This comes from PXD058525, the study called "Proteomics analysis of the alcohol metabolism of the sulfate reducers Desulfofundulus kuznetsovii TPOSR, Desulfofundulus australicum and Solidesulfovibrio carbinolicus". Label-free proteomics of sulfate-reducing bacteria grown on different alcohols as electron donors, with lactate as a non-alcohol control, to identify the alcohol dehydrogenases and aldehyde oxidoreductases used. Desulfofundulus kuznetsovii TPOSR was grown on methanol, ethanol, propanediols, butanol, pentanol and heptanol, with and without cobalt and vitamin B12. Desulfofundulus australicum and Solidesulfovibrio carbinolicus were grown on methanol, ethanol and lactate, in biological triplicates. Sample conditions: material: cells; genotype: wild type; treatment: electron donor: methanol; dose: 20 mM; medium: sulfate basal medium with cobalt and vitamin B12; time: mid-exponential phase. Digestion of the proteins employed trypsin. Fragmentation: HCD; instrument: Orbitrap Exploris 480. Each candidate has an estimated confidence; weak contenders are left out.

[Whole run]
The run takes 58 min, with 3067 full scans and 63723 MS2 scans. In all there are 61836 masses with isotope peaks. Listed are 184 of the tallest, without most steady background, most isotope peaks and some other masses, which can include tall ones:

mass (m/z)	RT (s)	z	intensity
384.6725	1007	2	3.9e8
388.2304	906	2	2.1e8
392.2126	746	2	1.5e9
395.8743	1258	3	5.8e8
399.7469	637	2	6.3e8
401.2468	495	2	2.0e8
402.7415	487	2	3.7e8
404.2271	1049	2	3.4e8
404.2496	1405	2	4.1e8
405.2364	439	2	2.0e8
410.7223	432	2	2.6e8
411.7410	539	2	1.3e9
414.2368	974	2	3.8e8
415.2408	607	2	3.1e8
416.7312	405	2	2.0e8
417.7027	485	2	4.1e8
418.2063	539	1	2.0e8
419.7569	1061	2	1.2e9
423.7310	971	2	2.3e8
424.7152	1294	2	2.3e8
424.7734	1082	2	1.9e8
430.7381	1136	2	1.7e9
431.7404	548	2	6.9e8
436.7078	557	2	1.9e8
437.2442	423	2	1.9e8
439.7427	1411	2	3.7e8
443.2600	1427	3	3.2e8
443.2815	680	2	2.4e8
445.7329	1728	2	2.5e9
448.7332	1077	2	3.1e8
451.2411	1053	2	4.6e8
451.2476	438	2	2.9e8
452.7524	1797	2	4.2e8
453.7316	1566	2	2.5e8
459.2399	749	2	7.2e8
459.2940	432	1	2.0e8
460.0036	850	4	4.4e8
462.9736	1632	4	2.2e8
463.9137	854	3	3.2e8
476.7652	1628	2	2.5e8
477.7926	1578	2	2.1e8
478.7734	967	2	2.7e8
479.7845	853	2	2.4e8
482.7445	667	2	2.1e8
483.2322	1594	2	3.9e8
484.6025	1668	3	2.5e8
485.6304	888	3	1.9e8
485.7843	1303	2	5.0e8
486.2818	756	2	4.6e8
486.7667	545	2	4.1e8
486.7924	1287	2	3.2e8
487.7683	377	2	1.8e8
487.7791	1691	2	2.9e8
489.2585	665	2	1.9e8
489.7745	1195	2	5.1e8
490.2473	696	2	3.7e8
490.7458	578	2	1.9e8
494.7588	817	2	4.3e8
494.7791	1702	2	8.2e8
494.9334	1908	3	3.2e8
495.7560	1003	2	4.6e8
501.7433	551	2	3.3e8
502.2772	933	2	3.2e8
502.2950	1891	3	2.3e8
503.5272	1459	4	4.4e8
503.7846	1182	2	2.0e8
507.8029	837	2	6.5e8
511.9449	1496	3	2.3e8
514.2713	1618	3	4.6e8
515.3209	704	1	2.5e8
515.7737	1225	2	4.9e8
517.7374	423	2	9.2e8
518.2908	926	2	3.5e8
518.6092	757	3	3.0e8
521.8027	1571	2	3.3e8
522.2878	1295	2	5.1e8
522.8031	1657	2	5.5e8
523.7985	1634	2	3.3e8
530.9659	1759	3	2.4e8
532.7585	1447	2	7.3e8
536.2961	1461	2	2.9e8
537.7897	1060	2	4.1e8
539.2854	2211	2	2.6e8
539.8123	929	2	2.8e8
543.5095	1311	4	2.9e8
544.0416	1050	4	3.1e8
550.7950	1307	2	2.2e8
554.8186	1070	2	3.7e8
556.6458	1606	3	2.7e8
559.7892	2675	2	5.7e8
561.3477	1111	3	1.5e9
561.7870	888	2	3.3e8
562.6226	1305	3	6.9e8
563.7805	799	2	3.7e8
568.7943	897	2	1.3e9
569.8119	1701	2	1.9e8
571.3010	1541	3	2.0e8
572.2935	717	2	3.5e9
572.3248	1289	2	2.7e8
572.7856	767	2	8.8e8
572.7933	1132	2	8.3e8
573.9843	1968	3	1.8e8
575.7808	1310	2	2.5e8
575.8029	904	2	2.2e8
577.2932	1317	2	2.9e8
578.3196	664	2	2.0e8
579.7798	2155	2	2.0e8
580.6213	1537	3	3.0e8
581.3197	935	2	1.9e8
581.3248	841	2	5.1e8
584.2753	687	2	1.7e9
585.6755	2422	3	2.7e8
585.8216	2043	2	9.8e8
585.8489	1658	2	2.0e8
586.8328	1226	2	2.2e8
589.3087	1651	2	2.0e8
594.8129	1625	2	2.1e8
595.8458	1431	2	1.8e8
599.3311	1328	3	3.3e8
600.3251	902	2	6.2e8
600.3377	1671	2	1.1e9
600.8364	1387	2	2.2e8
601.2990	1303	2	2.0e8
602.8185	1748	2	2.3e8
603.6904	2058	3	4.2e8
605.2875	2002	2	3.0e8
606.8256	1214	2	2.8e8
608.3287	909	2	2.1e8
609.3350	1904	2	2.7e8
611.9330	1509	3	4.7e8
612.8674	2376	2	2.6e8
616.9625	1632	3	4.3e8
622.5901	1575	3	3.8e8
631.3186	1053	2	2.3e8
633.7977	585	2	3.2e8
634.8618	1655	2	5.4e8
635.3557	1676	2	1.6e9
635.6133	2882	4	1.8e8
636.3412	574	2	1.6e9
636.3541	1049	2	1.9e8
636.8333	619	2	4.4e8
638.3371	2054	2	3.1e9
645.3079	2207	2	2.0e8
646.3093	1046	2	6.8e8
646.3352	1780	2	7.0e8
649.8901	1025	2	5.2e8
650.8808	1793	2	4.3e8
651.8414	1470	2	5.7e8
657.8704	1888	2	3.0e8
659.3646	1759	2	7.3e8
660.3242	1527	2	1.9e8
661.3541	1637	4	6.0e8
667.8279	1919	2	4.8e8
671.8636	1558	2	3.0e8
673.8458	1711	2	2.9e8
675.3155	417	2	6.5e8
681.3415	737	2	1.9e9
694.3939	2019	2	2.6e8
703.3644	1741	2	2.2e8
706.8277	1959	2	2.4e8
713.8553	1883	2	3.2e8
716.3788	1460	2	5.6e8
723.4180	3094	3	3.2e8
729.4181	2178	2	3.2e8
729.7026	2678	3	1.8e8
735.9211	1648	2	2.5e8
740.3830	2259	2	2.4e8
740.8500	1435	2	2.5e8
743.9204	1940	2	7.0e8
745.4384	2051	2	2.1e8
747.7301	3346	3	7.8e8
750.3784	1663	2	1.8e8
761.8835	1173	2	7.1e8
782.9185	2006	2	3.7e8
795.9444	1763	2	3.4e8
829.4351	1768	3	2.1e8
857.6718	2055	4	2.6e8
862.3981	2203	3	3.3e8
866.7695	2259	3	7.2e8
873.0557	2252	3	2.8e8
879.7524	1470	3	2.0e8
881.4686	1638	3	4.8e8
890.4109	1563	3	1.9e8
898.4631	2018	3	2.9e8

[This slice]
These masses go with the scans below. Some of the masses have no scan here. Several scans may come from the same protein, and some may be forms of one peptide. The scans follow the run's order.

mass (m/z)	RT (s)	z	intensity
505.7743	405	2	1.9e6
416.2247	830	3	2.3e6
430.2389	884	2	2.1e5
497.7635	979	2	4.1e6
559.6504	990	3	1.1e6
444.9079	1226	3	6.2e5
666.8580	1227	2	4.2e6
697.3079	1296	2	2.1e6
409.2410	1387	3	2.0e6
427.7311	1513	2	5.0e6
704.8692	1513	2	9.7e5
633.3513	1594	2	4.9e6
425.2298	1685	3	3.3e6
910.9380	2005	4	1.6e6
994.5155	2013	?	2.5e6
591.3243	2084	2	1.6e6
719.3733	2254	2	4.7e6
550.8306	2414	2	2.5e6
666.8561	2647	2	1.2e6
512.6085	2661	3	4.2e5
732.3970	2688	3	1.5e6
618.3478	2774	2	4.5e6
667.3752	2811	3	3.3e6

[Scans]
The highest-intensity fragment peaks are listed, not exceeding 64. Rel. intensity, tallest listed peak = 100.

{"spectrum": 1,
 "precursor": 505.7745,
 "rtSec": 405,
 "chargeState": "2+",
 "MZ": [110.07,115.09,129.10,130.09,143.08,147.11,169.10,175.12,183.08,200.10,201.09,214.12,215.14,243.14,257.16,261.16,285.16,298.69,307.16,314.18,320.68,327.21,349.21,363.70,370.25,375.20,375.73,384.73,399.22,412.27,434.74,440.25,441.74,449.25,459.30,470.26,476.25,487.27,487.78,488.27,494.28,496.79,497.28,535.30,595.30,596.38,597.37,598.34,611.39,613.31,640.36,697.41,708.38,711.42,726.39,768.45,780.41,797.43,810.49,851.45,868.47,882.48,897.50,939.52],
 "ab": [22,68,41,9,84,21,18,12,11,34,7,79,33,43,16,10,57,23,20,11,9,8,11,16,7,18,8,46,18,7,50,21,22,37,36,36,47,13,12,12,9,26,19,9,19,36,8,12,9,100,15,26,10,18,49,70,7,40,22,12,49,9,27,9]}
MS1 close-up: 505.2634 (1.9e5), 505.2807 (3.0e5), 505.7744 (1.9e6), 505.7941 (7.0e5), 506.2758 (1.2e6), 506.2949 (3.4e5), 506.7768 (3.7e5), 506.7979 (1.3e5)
Best candidate: AAAAIHTNNK - firm
Labelled peaks: y5+ (613.31); b2+ (143.08); b3+ (214.12); a2+ (115.09); b4+ (285.16); y8++ (434.74); y8+ (868.47); y6+ (726.39); y4+ (476.25); y1-H2O+ (129.10); y7+ (797.43); y9++ (470.26); imm H (110.07); y1+ (147.11); y5++ (307.16); y5-H2O+ (595.30); y3+ (375.20); y7++ (399.22); a4+ (257.16); y6++ (363.70); y8-NH3+ (851.45); y6-H2O+ (708.38); y2+ (261.16); b6+ (535.30); y1-NH3+ (130.09); int AAAI (327.21); y7-NH3+ (780.41)
Probably mixed in: IEATHGVRK (2+, m/z 505.79): b2+ (243.14); b3+ (314.18); y4+ (459.30); y6+ (697.41); y7+ (768.45); y8+ (897.50)

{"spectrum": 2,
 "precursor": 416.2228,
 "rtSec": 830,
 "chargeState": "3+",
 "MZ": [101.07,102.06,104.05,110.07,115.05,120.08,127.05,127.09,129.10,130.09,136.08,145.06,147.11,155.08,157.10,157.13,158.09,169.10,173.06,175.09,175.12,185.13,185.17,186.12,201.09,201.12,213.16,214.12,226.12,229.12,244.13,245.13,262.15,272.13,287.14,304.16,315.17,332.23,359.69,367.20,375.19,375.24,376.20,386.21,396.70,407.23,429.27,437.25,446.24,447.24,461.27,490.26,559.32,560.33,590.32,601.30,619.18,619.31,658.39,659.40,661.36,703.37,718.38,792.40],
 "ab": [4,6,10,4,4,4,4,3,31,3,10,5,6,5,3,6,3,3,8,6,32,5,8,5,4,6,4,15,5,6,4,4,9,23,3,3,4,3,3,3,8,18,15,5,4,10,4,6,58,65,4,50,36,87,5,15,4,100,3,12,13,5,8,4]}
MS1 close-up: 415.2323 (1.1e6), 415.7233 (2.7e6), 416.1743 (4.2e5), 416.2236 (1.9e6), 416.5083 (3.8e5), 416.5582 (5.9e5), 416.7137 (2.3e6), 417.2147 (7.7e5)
Best candidate: QAALAMAEEGKK - good
Labelled peaks: y1-H2O+ (129.10); y6+ (661.36); imm M (104.05); b5-H2O+ (437.25); y1+ (147.11); imm E (102.06); y5+ (590.32); a1+ (101.07); y7+ (792.40); y7++ (396.70); y3+ (332.23); y1-NH3+ (130.09); b4-NH3+ (367.20)

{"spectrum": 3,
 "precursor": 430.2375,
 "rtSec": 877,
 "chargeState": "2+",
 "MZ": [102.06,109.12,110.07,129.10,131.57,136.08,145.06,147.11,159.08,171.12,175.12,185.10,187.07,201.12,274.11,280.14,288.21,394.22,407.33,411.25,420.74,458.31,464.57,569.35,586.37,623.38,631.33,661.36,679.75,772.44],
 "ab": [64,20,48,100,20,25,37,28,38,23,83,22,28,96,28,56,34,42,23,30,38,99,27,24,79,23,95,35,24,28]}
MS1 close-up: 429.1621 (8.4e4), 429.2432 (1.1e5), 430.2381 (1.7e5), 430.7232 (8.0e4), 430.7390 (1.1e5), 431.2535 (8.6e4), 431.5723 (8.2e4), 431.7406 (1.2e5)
Best candidate: SGEQGILR - firm
Labelled peaks: y4+ (458.31); y1+ (175.12); y5+ (586.37); imm E (102.06); b2+ (145.06); y2+ (288.21); b3+ (274.11); y7+ (772.44); y5-NH3+ (569.35)

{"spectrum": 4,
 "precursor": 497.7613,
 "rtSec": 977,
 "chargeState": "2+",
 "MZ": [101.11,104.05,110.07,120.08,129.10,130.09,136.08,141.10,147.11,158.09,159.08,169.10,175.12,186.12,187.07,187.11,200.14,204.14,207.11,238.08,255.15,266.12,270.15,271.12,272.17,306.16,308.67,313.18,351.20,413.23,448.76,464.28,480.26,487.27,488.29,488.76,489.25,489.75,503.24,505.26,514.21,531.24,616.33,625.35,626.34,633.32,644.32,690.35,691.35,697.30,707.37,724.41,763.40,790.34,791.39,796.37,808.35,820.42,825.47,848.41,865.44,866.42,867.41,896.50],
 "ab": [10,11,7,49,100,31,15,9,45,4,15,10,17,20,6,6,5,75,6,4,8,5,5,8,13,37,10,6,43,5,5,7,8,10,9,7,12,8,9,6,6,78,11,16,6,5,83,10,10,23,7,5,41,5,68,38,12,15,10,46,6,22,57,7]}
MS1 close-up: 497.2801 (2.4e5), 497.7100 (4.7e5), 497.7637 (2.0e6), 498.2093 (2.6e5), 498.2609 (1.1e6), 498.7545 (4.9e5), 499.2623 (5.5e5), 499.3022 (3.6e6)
Best candidate: MRNEIFGK - firm
Labelled peaks: y1-H2O+ (129.10); b5+ (644.32); b4+ (531.24); y2+ (204.14); b6+ (791.39); imm F (120.08); b7+ (848.41); y1+ (147.11); y3+ (351.20); a6+ (763.40); y1-NH3+ (130.09); y2-H2O+ (186.12); a7+ (820.42); prec-NH3++ (489.25); imm M (104.05); a5+ (616.33); y6-NH3+ (690.35); imm K (101.11); a4+ (503.24); b2-NH3+ (271.12); y6+ (707.37); prec-H2O++ (488.76); b4-NH3+ (514.21); y2-NH3+ (187.11); b4++ (266.12)

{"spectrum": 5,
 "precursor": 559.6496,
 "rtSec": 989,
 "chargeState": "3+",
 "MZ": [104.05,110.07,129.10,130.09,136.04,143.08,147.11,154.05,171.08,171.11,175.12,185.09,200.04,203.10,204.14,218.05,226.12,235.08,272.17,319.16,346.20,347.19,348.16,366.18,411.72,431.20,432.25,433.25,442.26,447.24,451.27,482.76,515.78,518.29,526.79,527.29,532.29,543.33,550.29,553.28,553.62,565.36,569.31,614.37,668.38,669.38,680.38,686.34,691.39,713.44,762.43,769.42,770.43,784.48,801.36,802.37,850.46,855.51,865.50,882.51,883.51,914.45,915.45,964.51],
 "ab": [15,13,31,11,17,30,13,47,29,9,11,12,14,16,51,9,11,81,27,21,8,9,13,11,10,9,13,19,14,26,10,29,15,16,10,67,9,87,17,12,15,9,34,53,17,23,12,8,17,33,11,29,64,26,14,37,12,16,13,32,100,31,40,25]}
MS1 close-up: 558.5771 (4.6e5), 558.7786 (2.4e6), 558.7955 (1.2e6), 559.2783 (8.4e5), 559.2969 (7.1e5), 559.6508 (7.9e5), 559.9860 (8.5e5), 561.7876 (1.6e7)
Best candidate: KHLSPQMAAVAPTVAR - good
Labelled peaks: y5+ (543.33); y6+ (614.37); y7+ (713.44); b9++ (482.76); y5++ (272.17); y8+ (784.48); b8++ (447.24); b9+ (964.51); b6+ (691.39); y9+ (855.51); imm M (104.05); imm H (110.07); y1+ (175.12); b7++ (411.72); b10++ (532.29); b6++ (346.20)
Probably mixed in: SM[Oxidation]LTVHIDGK (2+, m/z 558.79): y1+ (147.11); y2+ (204.14); b2+ (235.08); y3+ (319.16); b3+ (348.16); y5+ (569.31); y6+ (668.38); y7+ (769.42); y8+ (882.51)

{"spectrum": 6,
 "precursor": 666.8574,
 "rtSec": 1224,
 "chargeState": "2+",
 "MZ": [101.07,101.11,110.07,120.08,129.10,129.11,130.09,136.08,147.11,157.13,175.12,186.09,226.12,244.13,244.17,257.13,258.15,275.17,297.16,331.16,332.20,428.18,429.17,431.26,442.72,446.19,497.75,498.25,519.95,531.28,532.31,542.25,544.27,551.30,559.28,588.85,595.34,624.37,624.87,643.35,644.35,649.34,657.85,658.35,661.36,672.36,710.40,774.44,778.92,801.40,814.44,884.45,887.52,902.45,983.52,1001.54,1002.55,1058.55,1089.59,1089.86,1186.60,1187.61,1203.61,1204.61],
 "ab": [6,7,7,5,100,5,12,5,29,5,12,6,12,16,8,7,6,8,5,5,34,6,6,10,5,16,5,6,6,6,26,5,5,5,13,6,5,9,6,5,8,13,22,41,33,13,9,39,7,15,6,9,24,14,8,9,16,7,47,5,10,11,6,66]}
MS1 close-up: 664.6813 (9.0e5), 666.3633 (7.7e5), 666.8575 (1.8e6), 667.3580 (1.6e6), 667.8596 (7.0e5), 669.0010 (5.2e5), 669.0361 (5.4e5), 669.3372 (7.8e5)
Best candidate: KDSDLLETVGQK - firm
Labelled peaks: y1-H2O+ (129.10); y11+ (1204.61); y10+ (1089.59); prec-NH3++ (658.35); y7+ (774.44); y3+ (332.20); y6+ (661.36); y1+ (147.11); y5+ (532.31); y8+ (887.52); prec-H2O++ (657.85); y9+ (1002.55); b4+ (446.19); b2+ (244.13); b7+ (801.40); b8+ (902.45); b6+ (672.36); b5+ (559.28); y1-NH3+ (130.09); b2-H2O+ (226.12); b11+ isotope (1187.61); b11+ (1186.60); y4+ (431.26); b8-H2O+ (884.45); y2+ (275.17); b9-H2O+ (983.52); a1+ (101.11); b10+ (1058.55); y2-NH3+ (258.15); b4-H2O+ (428.18); a5+ (531.28); int GQ (186.09); imm Q (101.07); b4-NH3+ (429.17); b3+ (331.16); y6-H2O+ (643.35); b5-NH3+ (542.25); b8-H2O++ (442.72)

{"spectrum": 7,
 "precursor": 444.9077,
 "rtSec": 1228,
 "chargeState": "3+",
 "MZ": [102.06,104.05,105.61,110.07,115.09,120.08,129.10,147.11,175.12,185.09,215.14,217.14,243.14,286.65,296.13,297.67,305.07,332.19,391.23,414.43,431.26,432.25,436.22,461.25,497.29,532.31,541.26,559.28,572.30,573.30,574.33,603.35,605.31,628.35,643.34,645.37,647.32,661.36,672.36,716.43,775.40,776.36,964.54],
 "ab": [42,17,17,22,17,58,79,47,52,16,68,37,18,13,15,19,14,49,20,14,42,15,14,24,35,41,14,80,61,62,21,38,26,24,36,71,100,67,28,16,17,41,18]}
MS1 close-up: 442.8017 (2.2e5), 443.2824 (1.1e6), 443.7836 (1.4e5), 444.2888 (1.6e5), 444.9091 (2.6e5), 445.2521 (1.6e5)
Same neutral mass as scan 6, at another charge and at about the same time. The peaks in common include scan 6's b5+, b6+, y1+, y3+, y4+, y5+ and y6+.
Best candidate: KDSDLLETVGQK - firm
Labelled peaks: b5+ (559.28); y1-H2O+ (129.10); y6+ (661.36); y3+ (332.19); y1+ (147.11); imm E (102.06); y4+ (431.26); y5+ (532.31); y6-H2O+ (643.34); b6+ (672.36); b5-H2O+ (541.26)

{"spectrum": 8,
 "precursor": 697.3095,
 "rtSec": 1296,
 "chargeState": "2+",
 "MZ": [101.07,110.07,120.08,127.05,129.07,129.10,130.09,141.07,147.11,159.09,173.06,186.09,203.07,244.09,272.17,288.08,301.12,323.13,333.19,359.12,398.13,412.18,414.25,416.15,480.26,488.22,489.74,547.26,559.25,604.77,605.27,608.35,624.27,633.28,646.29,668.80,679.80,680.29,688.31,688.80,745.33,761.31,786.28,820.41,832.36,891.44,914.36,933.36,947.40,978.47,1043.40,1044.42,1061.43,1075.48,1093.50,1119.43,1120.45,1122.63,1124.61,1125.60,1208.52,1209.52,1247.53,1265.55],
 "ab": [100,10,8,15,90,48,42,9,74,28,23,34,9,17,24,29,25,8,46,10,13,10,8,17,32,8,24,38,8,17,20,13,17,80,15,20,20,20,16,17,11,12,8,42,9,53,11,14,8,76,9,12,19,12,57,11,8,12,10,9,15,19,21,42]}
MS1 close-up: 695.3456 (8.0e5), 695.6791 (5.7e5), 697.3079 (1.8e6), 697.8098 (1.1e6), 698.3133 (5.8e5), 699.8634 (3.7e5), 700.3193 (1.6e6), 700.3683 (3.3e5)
Best candidate: unidentified

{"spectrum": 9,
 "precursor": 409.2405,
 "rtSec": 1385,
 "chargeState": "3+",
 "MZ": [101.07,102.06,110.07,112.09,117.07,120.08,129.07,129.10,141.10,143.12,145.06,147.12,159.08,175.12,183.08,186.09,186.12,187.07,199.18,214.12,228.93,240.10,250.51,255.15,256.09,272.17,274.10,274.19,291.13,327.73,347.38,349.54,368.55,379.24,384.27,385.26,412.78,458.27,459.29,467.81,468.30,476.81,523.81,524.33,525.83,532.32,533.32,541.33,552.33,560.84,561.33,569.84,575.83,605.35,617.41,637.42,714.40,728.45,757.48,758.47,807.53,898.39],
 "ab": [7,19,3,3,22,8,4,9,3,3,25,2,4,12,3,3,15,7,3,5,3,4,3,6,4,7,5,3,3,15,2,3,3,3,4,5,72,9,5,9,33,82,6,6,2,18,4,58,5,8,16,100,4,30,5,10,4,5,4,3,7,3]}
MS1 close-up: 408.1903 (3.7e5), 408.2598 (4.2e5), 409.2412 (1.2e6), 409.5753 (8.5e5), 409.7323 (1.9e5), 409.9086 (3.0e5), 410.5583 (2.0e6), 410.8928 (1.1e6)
Relative to scan 3, the neutral mass is about 366.24 Da heavier. Shared peaks include that scan's b2+, b3+ and y1+.
Best candidate: SGEQGILRLPR - firm
Labelled peaks: y10++ (569.84); y8++ (476.81); y7++ (412.78); y9++ (541.33); y8-NH3++ (468.30); b2+ (145.06); a2+ (117.07); imm E (102.06); y9-H2O++ (532.32); y10-NH3++ (561.33); y5++ (327.73); y1+ (175.12); y5-NH3+ (637.42); y10-H2O++ (560.84); imm Q (101.07); y2+ (272.17); y7-NH3+ (807.53); int GE (187.07); y4-NH3+ (524.33); y2-NH3+ (255.15); b3+ (274.10); int GE-CO (159.08); y6++ (384.27); b3-H2O+ (256.09); imm R-NH3 (112.09)

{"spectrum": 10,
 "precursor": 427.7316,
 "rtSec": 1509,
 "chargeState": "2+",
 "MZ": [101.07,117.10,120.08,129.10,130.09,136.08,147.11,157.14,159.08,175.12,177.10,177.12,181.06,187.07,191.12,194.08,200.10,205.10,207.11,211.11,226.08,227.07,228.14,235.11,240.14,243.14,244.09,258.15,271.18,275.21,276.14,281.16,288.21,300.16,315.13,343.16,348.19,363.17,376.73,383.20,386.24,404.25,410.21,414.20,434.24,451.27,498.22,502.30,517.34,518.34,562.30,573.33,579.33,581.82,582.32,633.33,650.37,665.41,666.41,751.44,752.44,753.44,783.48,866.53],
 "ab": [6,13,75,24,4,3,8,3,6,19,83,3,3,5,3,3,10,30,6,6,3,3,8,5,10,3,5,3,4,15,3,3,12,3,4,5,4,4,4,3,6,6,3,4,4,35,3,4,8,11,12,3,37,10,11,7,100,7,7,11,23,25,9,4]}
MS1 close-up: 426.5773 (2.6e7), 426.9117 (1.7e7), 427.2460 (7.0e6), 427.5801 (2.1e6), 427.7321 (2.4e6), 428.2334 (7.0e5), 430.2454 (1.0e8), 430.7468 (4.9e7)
Best candidate: GFAQYIR - firm
Labelled peaks: y5+ (650.37); a2+ (177.10); imm F (120.08); y4+ (579.33); y3+ (451.27); b2+ (205.10); y1+ (175.12); y4-NH3+ (562.30); y2+ (288.21); int AQ (200.10); y5-NH3+ (633.33); imm Q (101.07); y2-NH3+ (271.18); int AQY (363.17); y3-NH3+ (434.24); b3+ (276.14); imm Y (136.08)
Probably mixed in: VQDAISFIEKK (3+, m/z 426.58): y1+ (147.11); b2+ (228.14); y2+ (275.21); b3+ (343.16); y3+ (404.25); b4+ (414.20); y4+ (517.34); y6+ (751.44)

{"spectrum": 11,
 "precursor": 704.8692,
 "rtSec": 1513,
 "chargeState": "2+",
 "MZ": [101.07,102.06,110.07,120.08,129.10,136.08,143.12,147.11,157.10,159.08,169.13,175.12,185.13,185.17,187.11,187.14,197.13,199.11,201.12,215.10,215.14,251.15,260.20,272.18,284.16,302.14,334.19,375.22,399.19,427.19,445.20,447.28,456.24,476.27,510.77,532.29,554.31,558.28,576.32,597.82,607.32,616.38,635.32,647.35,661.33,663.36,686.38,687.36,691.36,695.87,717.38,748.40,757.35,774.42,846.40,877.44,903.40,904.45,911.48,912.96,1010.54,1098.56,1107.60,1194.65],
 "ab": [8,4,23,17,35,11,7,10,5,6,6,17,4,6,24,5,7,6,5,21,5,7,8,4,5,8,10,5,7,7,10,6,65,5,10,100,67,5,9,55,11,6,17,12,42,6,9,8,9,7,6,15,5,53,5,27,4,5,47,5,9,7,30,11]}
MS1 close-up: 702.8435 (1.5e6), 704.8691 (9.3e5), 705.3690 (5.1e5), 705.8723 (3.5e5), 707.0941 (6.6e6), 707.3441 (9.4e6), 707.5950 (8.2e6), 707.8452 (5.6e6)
Best candidate: DVSPVHLEPPYR - firm
Labelled peaks: y4+ (532.29); y9++ (554.31); y7++ (456.24); y10++ (597.82); y6+ (774.42); y7+ (911.48); y5+ (661.33); y9+ (1107.60); b8+ (877.44); a2+ (187.11); imm H (110.07); b2+ (215.10); y1+ (175.12); b6+ (635.32); b7+ (748.40); y11++ (647.35); imm Y (136.08); y10+ (1194.65); a6+ (607.32); int PVH (334.19); int PVHLE (576.32); y8+ (1010.54); b3+ (302.14); prec-H2O++ (695.87); int HL (251.15); b4+ (399.19); int PV (197.13); int PV-CO (169.13); int PVHL (447.28); int VSP (284.16); imm E (102.06)

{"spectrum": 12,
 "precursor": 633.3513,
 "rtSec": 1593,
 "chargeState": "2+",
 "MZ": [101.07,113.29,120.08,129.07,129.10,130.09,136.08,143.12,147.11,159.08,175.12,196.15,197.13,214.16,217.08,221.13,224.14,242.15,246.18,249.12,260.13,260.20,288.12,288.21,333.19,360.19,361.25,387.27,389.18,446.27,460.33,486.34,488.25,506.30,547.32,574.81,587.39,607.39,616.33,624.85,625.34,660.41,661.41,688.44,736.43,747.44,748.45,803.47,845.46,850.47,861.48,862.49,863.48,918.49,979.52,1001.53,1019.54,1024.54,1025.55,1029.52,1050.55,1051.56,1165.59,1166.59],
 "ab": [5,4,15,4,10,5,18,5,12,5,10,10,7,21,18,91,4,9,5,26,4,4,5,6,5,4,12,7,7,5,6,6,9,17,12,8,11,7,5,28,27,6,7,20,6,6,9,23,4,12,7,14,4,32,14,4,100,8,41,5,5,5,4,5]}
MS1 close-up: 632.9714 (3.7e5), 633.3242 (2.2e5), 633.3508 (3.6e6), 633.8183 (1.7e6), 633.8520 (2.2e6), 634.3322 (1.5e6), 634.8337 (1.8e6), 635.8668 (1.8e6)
Best candidate: QIYNSLTLTGR - firm
Labelled peaks: prec-NH3++ (624.85); a2+ (214.16); imm Y (136.08); y5+ (547.32); y1+ (175.12); b2+ (242.15); y9+ (1024.54); y8+ (861.48); y7+ (747.44); y6+ (660.41); y4+ (446.27); y3+ (333.19); a1+ (101.07); b2-H2O+ (224.14)
Probably mixed in: TFTDDTTVVLR (2+, m/z 634.33): b2+ (249.12); y2+ (288.21); y3+ (387.27); y4+ (486.34); y5+ (587.39); y6+ (688.44); y7+ (803.47); y8+ (918.49); y9+ (1019.54)

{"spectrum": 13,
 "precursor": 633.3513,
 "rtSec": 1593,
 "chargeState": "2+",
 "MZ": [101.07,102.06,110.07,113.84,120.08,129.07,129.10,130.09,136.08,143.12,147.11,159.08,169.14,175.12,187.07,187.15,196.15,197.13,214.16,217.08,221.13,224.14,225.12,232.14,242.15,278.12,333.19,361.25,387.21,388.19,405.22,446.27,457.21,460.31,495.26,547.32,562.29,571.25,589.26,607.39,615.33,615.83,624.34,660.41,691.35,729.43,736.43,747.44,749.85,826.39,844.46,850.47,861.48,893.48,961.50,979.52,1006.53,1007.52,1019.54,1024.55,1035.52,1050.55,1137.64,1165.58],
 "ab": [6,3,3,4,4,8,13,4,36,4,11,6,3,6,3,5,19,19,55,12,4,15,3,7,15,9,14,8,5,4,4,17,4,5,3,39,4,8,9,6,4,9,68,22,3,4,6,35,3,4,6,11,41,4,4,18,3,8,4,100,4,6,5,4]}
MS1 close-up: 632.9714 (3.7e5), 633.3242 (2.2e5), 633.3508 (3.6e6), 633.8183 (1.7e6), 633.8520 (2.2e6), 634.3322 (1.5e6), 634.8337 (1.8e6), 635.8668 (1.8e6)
Same precursor as scan 12 and at about the same time. Recurring here: that scan's y1+, y3+, y4+, y5+, y6+, y7+, y8+ and y9+.
Best candidate: QIYNSLTLTGR - firm
Labelled peaks: y9+ (1024.55); prec-H2O++ (624.34); a2+ (214.16); y8+ (861.48); y5+ (547.32); imm Y (136.08); y7+ (747.44); y6+ (660.41); y4+ (446.27); b2+ (242.15); b2-H2O+ (224.14); y3+ (333.19); int YN (278.12); b5-NH3+ (589.26); y9-NH3+ (1007.52); y2+ (232.14); a1+ (101.07); y8-NH3+ (844.46); int TG (159.08); y1+ (175.12); y10+ (1137.64); b3-H2O+ (387.21); b3+ (405.22); b3-NH3+ (388.19); y7-H2O+ (729.43); b2-NH3+ (225.12)

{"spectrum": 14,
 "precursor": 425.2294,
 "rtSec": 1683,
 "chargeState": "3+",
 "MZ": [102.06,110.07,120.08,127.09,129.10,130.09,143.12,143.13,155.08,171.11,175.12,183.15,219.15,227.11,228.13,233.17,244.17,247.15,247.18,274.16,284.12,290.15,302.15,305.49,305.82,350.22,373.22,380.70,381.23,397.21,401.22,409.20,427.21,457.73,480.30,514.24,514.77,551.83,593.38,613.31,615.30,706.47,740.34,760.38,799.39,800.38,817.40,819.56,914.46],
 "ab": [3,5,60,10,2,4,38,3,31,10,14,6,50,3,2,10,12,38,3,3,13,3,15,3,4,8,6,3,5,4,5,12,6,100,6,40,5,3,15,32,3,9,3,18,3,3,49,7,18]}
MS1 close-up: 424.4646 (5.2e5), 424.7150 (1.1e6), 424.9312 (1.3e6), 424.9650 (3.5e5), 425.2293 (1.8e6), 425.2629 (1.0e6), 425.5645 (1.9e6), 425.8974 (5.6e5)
Best candidate: VFLPGFVSHDR - firm
Labelled peaks: y8++ (457.73); imm F (120.08); a2+ (219.15); y7+ (817.40); y4+ (514.24); b2+ (247.15); y5+ (613.31); int PG (155.08); y6+ (760.38); y8+ (914.46); int PGF (302.15); y1+ (175.12); y7++ (409.20); int PG-CO (127.09); y3+ (427.21); imm H (110.07); int PGFV (401.22); y2+ (290.15); y8+++ (305.49); y7-NH3+ (800.38); y7-H2O+ (799.39); y6++ (380.70)
Probably mixed in: AVGPELLLVHPK (3+, m/z 424.93): b2+ (171.11); b3+ (228.13); y2+ (244.17); y3+ (381.23); y4+ (480.30); y5+ (593.38); y6+ (706.47)

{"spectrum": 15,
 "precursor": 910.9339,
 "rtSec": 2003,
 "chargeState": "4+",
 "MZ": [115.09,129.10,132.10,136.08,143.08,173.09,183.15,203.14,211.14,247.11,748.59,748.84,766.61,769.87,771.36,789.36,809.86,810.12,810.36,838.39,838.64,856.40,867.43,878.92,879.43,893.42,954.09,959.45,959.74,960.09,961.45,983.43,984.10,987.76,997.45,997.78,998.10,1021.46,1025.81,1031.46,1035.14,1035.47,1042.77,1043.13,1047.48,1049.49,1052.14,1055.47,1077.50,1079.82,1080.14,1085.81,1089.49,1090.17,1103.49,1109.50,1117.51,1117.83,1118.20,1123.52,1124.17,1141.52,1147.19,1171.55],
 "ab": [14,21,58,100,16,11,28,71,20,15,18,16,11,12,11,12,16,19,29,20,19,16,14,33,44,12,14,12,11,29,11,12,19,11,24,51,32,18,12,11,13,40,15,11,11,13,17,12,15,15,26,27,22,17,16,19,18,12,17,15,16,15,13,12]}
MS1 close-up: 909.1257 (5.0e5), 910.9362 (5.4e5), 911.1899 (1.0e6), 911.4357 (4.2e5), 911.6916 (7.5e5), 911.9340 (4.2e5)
Best candidate: no reliable match

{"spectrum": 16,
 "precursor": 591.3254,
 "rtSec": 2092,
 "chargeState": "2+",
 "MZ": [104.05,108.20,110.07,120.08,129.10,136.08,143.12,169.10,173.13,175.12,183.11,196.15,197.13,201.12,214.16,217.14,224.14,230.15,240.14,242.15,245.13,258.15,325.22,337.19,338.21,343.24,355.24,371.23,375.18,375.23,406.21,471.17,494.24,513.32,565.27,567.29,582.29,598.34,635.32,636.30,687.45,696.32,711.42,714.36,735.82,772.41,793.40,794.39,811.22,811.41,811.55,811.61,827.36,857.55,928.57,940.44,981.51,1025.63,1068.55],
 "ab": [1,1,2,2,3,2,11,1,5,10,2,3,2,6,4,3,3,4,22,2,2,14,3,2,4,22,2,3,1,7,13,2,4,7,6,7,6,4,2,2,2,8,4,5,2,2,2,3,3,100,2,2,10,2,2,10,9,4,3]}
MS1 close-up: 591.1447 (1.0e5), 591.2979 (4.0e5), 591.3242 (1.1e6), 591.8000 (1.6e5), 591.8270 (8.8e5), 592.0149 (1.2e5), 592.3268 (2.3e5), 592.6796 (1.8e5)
Best candidate: LSGIPFSFSAR - firm
Labelled peaks: y7+ (811.41); b3-H2O+ (240.14); a4+ (343.24); b3+ (258.15); y7++ (406.21); y1+ (175.12); y9+ (981.51); y5+ (567.29); b2+ (201.12); y6+ (714.36); a2+ (173.13); a3+ (230.15); y10+ (1068.55); int PF-CO (217.14); y7-NH3+ (794.39); b4+ (371.23); int PF (245.13); y7-H2O+ (793.40); b2-H2O+ (183.11); imm F (120.08)
Probably mixed in: QLLMMAGFDR (2+, m/z 591.30): b2+ (242.15); y4+ (494.24); y5+ (565.27); y6+ (696.32); y7+ (827.36); y8+ (940.44)

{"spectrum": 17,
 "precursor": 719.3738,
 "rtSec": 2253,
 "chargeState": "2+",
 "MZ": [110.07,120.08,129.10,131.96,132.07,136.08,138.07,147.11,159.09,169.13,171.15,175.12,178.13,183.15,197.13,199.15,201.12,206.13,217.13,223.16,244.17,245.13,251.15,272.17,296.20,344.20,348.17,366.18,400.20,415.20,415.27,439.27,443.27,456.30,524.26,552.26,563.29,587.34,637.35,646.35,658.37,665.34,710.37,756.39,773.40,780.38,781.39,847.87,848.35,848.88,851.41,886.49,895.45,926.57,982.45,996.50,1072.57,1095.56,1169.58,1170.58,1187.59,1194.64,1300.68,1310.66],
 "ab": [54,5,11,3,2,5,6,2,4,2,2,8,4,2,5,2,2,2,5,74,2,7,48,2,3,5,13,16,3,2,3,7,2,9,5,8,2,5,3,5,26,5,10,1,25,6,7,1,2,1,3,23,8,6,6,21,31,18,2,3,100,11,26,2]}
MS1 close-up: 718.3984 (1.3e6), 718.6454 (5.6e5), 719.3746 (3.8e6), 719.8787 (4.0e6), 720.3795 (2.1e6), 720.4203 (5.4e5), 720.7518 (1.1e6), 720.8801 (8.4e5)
Best candidate: HIDWLDAMPLAR - firm
Labelled peaks: y10+ (1187.59); a2+ (223.16); imm H (110.07); b2+ (251.15); y9+ (1072.57); y11+ (1300.68); y6+ (658.37); y7+ (773.40); y8+ (886.49); b3+ (366.18); b3-H2O+ (348.17); prec-H2O++ (710.37); y4+ (456.30); y1+ (175.12); b4+ (552.26); y4-NH3+ (439.27); b6+ (780.38); b8+ (982.45); b5+ (665.34); y5+ (587.34); a4+ (524.26); imm W (159.09); a5+ (637.35); b7+ (851.41); y10-NH3+ (1170.58); int IDW (415.20); y10-H2O+ (1169.58)
Probably mixed in: FPVVTNAFGSFPR (2+, m/z 719.88): b2+ (245.13); y2+ (272.17); b3+ (344.20); b4+ (443.27); y5+ (563.29); y8+ (895.45); y9+ (996.50); y10+ (1095.56); y11+ (1194.64)

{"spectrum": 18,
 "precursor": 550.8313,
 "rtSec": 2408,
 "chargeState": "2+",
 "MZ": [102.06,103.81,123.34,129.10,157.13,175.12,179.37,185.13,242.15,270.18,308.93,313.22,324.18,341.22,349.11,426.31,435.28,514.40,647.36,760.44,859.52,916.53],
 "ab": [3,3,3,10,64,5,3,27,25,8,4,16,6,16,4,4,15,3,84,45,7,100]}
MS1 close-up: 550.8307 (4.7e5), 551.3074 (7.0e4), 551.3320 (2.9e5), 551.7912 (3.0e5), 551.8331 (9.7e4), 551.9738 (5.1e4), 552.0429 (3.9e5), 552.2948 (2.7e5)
Best candidate: AIGVLPDFLR - firm
Labelled peaks: y8+ (916.53); y5+ (647.36); a2+ (157.13); y6+ (760.44); b2+ (185.13); b3+ (242.15); b4+ (341.22); a4+ (313.22); y3+ (435.28); int IGV (270.18); y7+ (859.52); y5++ (324.18); y1+ (175.12)

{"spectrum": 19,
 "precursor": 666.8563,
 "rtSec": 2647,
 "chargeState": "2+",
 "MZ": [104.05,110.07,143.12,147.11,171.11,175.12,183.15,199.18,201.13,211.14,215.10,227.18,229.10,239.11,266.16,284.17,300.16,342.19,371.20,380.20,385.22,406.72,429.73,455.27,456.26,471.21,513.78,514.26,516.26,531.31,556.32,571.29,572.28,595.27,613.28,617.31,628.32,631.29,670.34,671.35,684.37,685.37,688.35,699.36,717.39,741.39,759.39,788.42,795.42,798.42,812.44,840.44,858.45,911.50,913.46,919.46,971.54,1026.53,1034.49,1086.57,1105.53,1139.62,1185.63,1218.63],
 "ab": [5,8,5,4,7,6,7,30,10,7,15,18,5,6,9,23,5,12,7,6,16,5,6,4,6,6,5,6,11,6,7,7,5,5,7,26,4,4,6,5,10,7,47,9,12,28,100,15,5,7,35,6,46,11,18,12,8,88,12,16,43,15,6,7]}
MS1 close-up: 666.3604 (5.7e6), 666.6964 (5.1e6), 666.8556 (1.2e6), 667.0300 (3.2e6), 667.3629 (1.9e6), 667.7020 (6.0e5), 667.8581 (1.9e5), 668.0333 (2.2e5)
Best candidate: ILADMAWWAVR isolated at M+1 - firm
Labelled peaks: y9+ (1105.53); a2+ (199.18); b2+ (227.18); y6+ (788.42); y5+ (717.39); y7+ (919.46); y8+ (1034.49); y10+ (1218.63); y4+ (531.31); y1+ (175.12); imm M (104.05)

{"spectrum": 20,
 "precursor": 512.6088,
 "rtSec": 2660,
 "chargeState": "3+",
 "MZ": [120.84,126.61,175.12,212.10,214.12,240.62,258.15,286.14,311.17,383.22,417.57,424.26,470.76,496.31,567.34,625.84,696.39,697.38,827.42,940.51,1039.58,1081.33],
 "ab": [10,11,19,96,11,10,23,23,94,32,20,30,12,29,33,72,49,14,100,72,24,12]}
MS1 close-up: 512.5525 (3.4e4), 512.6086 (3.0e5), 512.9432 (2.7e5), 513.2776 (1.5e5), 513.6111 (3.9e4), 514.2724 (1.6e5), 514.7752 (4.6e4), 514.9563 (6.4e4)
Best candidate: DGIPNVIMEALAHR - firm
Labelled peaks: y7+ (827.42); int PN (212.10); int PNV (311.17); y8+ (940.51); y11++ (625.84); y6+ (696.39); y5+ (567.34); y3+ (383.22); int IPNV (424.26); y4+ (496.31); y9+ (1039.58); a3+ (258.15); b3+ (286.14); y11+++ (417.57); y1+ (175.12); y8++ (470.76); int NV (214.12)

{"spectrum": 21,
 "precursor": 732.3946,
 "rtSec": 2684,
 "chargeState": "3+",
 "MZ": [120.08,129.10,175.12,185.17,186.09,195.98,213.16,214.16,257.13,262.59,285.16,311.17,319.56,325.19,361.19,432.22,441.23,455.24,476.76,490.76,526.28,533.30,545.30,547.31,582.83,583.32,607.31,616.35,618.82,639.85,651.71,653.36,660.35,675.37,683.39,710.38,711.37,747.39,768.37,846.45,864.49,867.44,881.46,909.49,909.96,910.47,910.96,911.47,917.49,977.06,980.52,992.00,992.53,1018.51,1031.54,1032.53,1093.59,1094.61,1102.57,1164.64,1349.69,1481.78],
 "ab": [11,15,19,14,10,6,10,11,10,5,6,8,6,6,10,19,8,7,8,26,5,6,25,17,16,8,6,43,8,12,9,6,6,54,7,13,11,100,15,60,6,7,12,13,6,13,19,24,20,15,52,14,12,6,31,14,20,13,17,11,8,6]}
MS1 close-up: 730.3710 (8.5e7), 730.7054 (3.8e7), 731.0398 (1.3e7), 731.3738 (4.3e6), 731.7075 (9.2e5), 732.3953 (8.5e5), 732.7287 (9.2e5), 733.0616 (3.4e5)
Best candidate: LVAQRDPEAIANAVMALAADR - firm
Labelled peaks: y7+ (747.39); y8+ (846.45); b13++ (675.37); b9+ (980.52); y6+ (616.35); y10+ (1031.54); b9++ (490.76); y5+ (545.30); b10+ (1093.59); y9+ (917.49); y1+ (175.12); y4+ (432.22); y11+ (1102.57); b10++ (547.31); b11++ (582.83); a2+ (185.17); y19++ (992.00); b8+ (909.49); b12++ (639.85); b11+ (1164.64); int ANA (257.13); y3+ (361.19); int AN (186.09); b2+ (213.16); b8++ (455.24); b6+ (683.39); int NAV (285.16)

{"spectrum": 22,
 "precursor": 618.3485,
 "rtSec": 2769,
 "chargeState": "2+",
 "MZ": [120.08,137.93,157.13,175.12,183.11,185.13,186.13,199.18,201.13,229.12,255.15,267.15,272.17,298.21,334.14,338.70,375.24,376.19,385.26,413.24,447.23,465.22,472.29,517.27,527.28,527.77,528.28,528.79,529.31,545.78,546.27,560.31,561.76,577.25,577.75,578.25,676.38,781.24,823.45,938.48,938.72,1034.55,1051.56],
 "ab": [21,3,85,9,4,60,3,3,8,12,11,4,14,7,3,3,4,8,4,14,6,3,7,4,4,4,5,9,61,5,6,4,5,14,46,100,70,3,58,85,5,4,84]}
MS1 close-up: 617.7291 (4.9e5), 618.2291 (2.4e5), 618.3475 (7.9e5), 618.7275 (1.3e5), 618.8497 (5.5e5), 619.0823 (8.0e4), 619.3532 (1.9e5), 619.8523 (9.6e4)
Best candidate: AILDFFGSLPR - firm
Labelled peaks: a2+ (157.13); y8+ (938.48); y9+ (1051.56); y6+ (676.38); y5+ (529.31); b2+ (185.13); y7+ (823.45); imm F (120.08); y2+ (272.17); b4+ (413.24); int LD (229.12); y2-NH3+ (255.15); y1+ (175.12); int LDF (376.19); int SL (201.13); b3+ (298.21); y4+ (472.29); y3+ (385.26); int SL-H2O (183.11); b5+ (560.31); y6++ (338.70); b2+ isotope (186.13)

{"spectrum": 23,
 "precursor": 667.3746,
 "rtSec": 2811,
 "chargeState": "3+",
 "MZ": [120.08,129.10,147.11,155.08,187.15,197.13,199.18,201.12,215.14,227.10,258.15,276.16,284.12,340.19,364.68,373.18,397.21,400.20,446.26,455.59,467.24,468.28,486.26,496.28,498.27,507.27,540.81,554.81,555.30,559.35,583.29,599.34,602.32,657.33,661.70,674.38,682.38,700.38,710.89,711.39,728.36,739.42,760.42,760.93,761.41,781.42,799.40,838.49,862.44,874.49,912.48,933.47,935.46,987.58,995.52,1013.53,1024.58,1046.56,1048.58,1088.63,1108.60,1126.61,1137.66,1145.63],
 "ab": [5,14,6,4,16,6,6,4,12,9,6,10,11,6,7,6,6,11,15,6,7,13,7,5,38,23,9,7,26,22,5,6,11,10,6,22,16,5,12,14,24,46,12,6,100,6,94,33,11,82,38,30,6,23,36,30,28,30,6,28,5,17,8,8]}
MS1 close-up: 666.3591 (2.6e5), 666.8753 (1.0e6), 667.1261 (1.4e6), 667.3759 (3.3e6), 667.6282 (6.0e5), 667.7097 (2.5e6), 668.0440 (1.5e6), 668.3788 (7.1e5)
Best candidate: KGQDLDAAITLISDLGIEK - firm
Labelled peaks: y7+ (761.41); b8+ (799.40); y8+ (874.49); b10-H2O++ (498.27); b9+ (912.48); b10-H2O+ (995.52); b10+ (1013.53); y10+ (1088.63); b11-NH3++ (555.30); b7+ (728.36); b10++ (507.27); y9+ (987.58); y5+ (559.35); y6+ (674.38); b11+ (1126.61); int IT-CO (187.15); y4+ (446.26); y1-H2O+ (129.10); int IT (215.14); b8++ (400.20); b6+ (657.33); y2+ (276.16); b11-H2O++ (554.81); b7++ (364.68); y2-H2O+ (258.15); prec-NH3+++ (661.70); y1+ (147.11); int SDLG (373.18); int IT-H2O (197.13); b11-H2O+ (1108.60); int IS (201.12)
Probably mixed in: KTSVEGPYALVVGPELWVALSGHVR (4+, m/z 666.87): b6+ (602.32); y7+ (739.42); y8+ (838.49); b8+ (862.44); b9+ (933.47); y9+ (1024.58); b10+ (1046.56); y10+ (1137.66); b11+ (1145.63)

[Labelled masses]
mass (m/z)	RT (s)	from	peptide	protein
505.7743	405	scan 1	AAAAIHTNNK	Colanic acid biosynthesis glycosyltransferase WcaL (A0A4P6HGA9)
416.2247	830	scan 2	QAALAMAEEGKK	Colanic acid biosynthesis glycosyltransferase WcaL (A0A4P6HGA9)
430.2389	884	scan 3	SGEQGILR	Glycosyl transferase family 1 domain-containing protein (A0A4P6HVN2)
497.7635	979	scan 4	MRNEIFGK	Glycosyl transferase family 1 domain-containing protein (A0A4P6HVN2)
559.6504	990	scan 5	KHLSPQMAAVAPTVAR	Colanic acid biosynthesis glycosyltransferase WcaL (A0A4P6HGA9)
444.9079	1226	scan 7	KDSDLLETVGQK	Glycosyl transferase family 1 domain-containing protein (A0A4P6HVN2)
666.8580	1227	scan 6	KDSDLLETVGQK	Glycosyl transferase family 1 domain-containing protein (A0A4P6HVN2)
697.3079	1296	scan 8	unknown	-
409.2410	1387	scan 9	SGEQGILRLPR	Glycosyl transferase family 1 domain-containing protein (A0A4P6HVN2)
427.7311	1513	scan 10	GFAQYIR	Glycosyl transferase family 1 domain-containing protein (A0A4P6HVN2)
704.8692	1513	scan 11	DVSPVHLEPPYR	Colanic acid biosynthesis glycosyltransferase WcaL (A0A4P6HGA9)
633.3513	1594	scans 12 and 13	QIYNSLTLTGR	Colanic acid biosynthesis glycosyltransferase WcaL (A0A4P6HGA9)
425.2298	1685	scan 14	VFLPGFVSHDR	Colanic acid biosynthesis glycosyltransferase WcaL (A0A4P6HGA9)
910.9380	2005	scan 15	unknown	-
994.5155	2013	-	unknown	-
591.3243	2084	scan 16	LSGIPFSFSAR	Colanic acid biosynthesis glycosyltransferase WcaL (A0A4P6HGA9)
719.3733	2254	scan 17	HIDWLDAMPLAR	Glycosyl transferase family 1 domain-containing protein (A0A4P6HVN2)
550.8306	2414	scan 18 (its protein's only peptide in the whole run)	AIGVLPDFLR	Cytokinin riboside 5'-monophosphate phosphoribohydrolase (A0A4P6HKT3) (rests on one peptide)
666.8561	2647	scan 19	ILADMAWWAVR isolated at M+1	Colanic acid biosynthesis glycosyltransferase WcaL (A0A4P6HGA9)
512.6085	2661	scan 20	DGIPNVIMEALAHR	Colanic acid biosynthesis glycosyltransferase WcaL (A0A4P6HGA9)
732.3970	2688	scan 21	LVAQRDPEAIANAVMALAADR	Colanic acid biosynthesis glycosyltransferase WcaL (A0A4P6HGA9)
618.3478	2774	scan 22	AILDFFGSLPR	Colanic acid biosynthesis glycosyltransferase WcaL (A0A4P6HGA9)
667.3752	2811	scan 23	KGQDLDAAITLISDLGIEK	Glycosyl transferase family 1 domain-containing protein (A0A4P6HVN2)

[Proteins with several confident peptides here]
- Scans 1, 2, 5, 11, 12, 13, 14, 16, 19, 20, 21 and 22: 11 peptides of Colanic acid biosynthesis glycosyltransferase WcaL (C3Y92_00415, A0A4P6HGA9, Solidesulfovibrio carbinolicus). These scans cover residues 46-61, 70-80, 146-156, 173-182, 201-223, 282-292, 316-329, 352-384 and 398-408 of its 411 residues.
- Scans 3, 4, 6, 7, 9, 10, 17 and 23: 7 peptides of Glycosyl transferase family 1 domain-containing protein (C3Y92_20090, A0A4P6HVN2, Solidesulfovibrio carbinolicus). These scans cover residues 53-101, 139-146 and 172-183 of its 206 residues.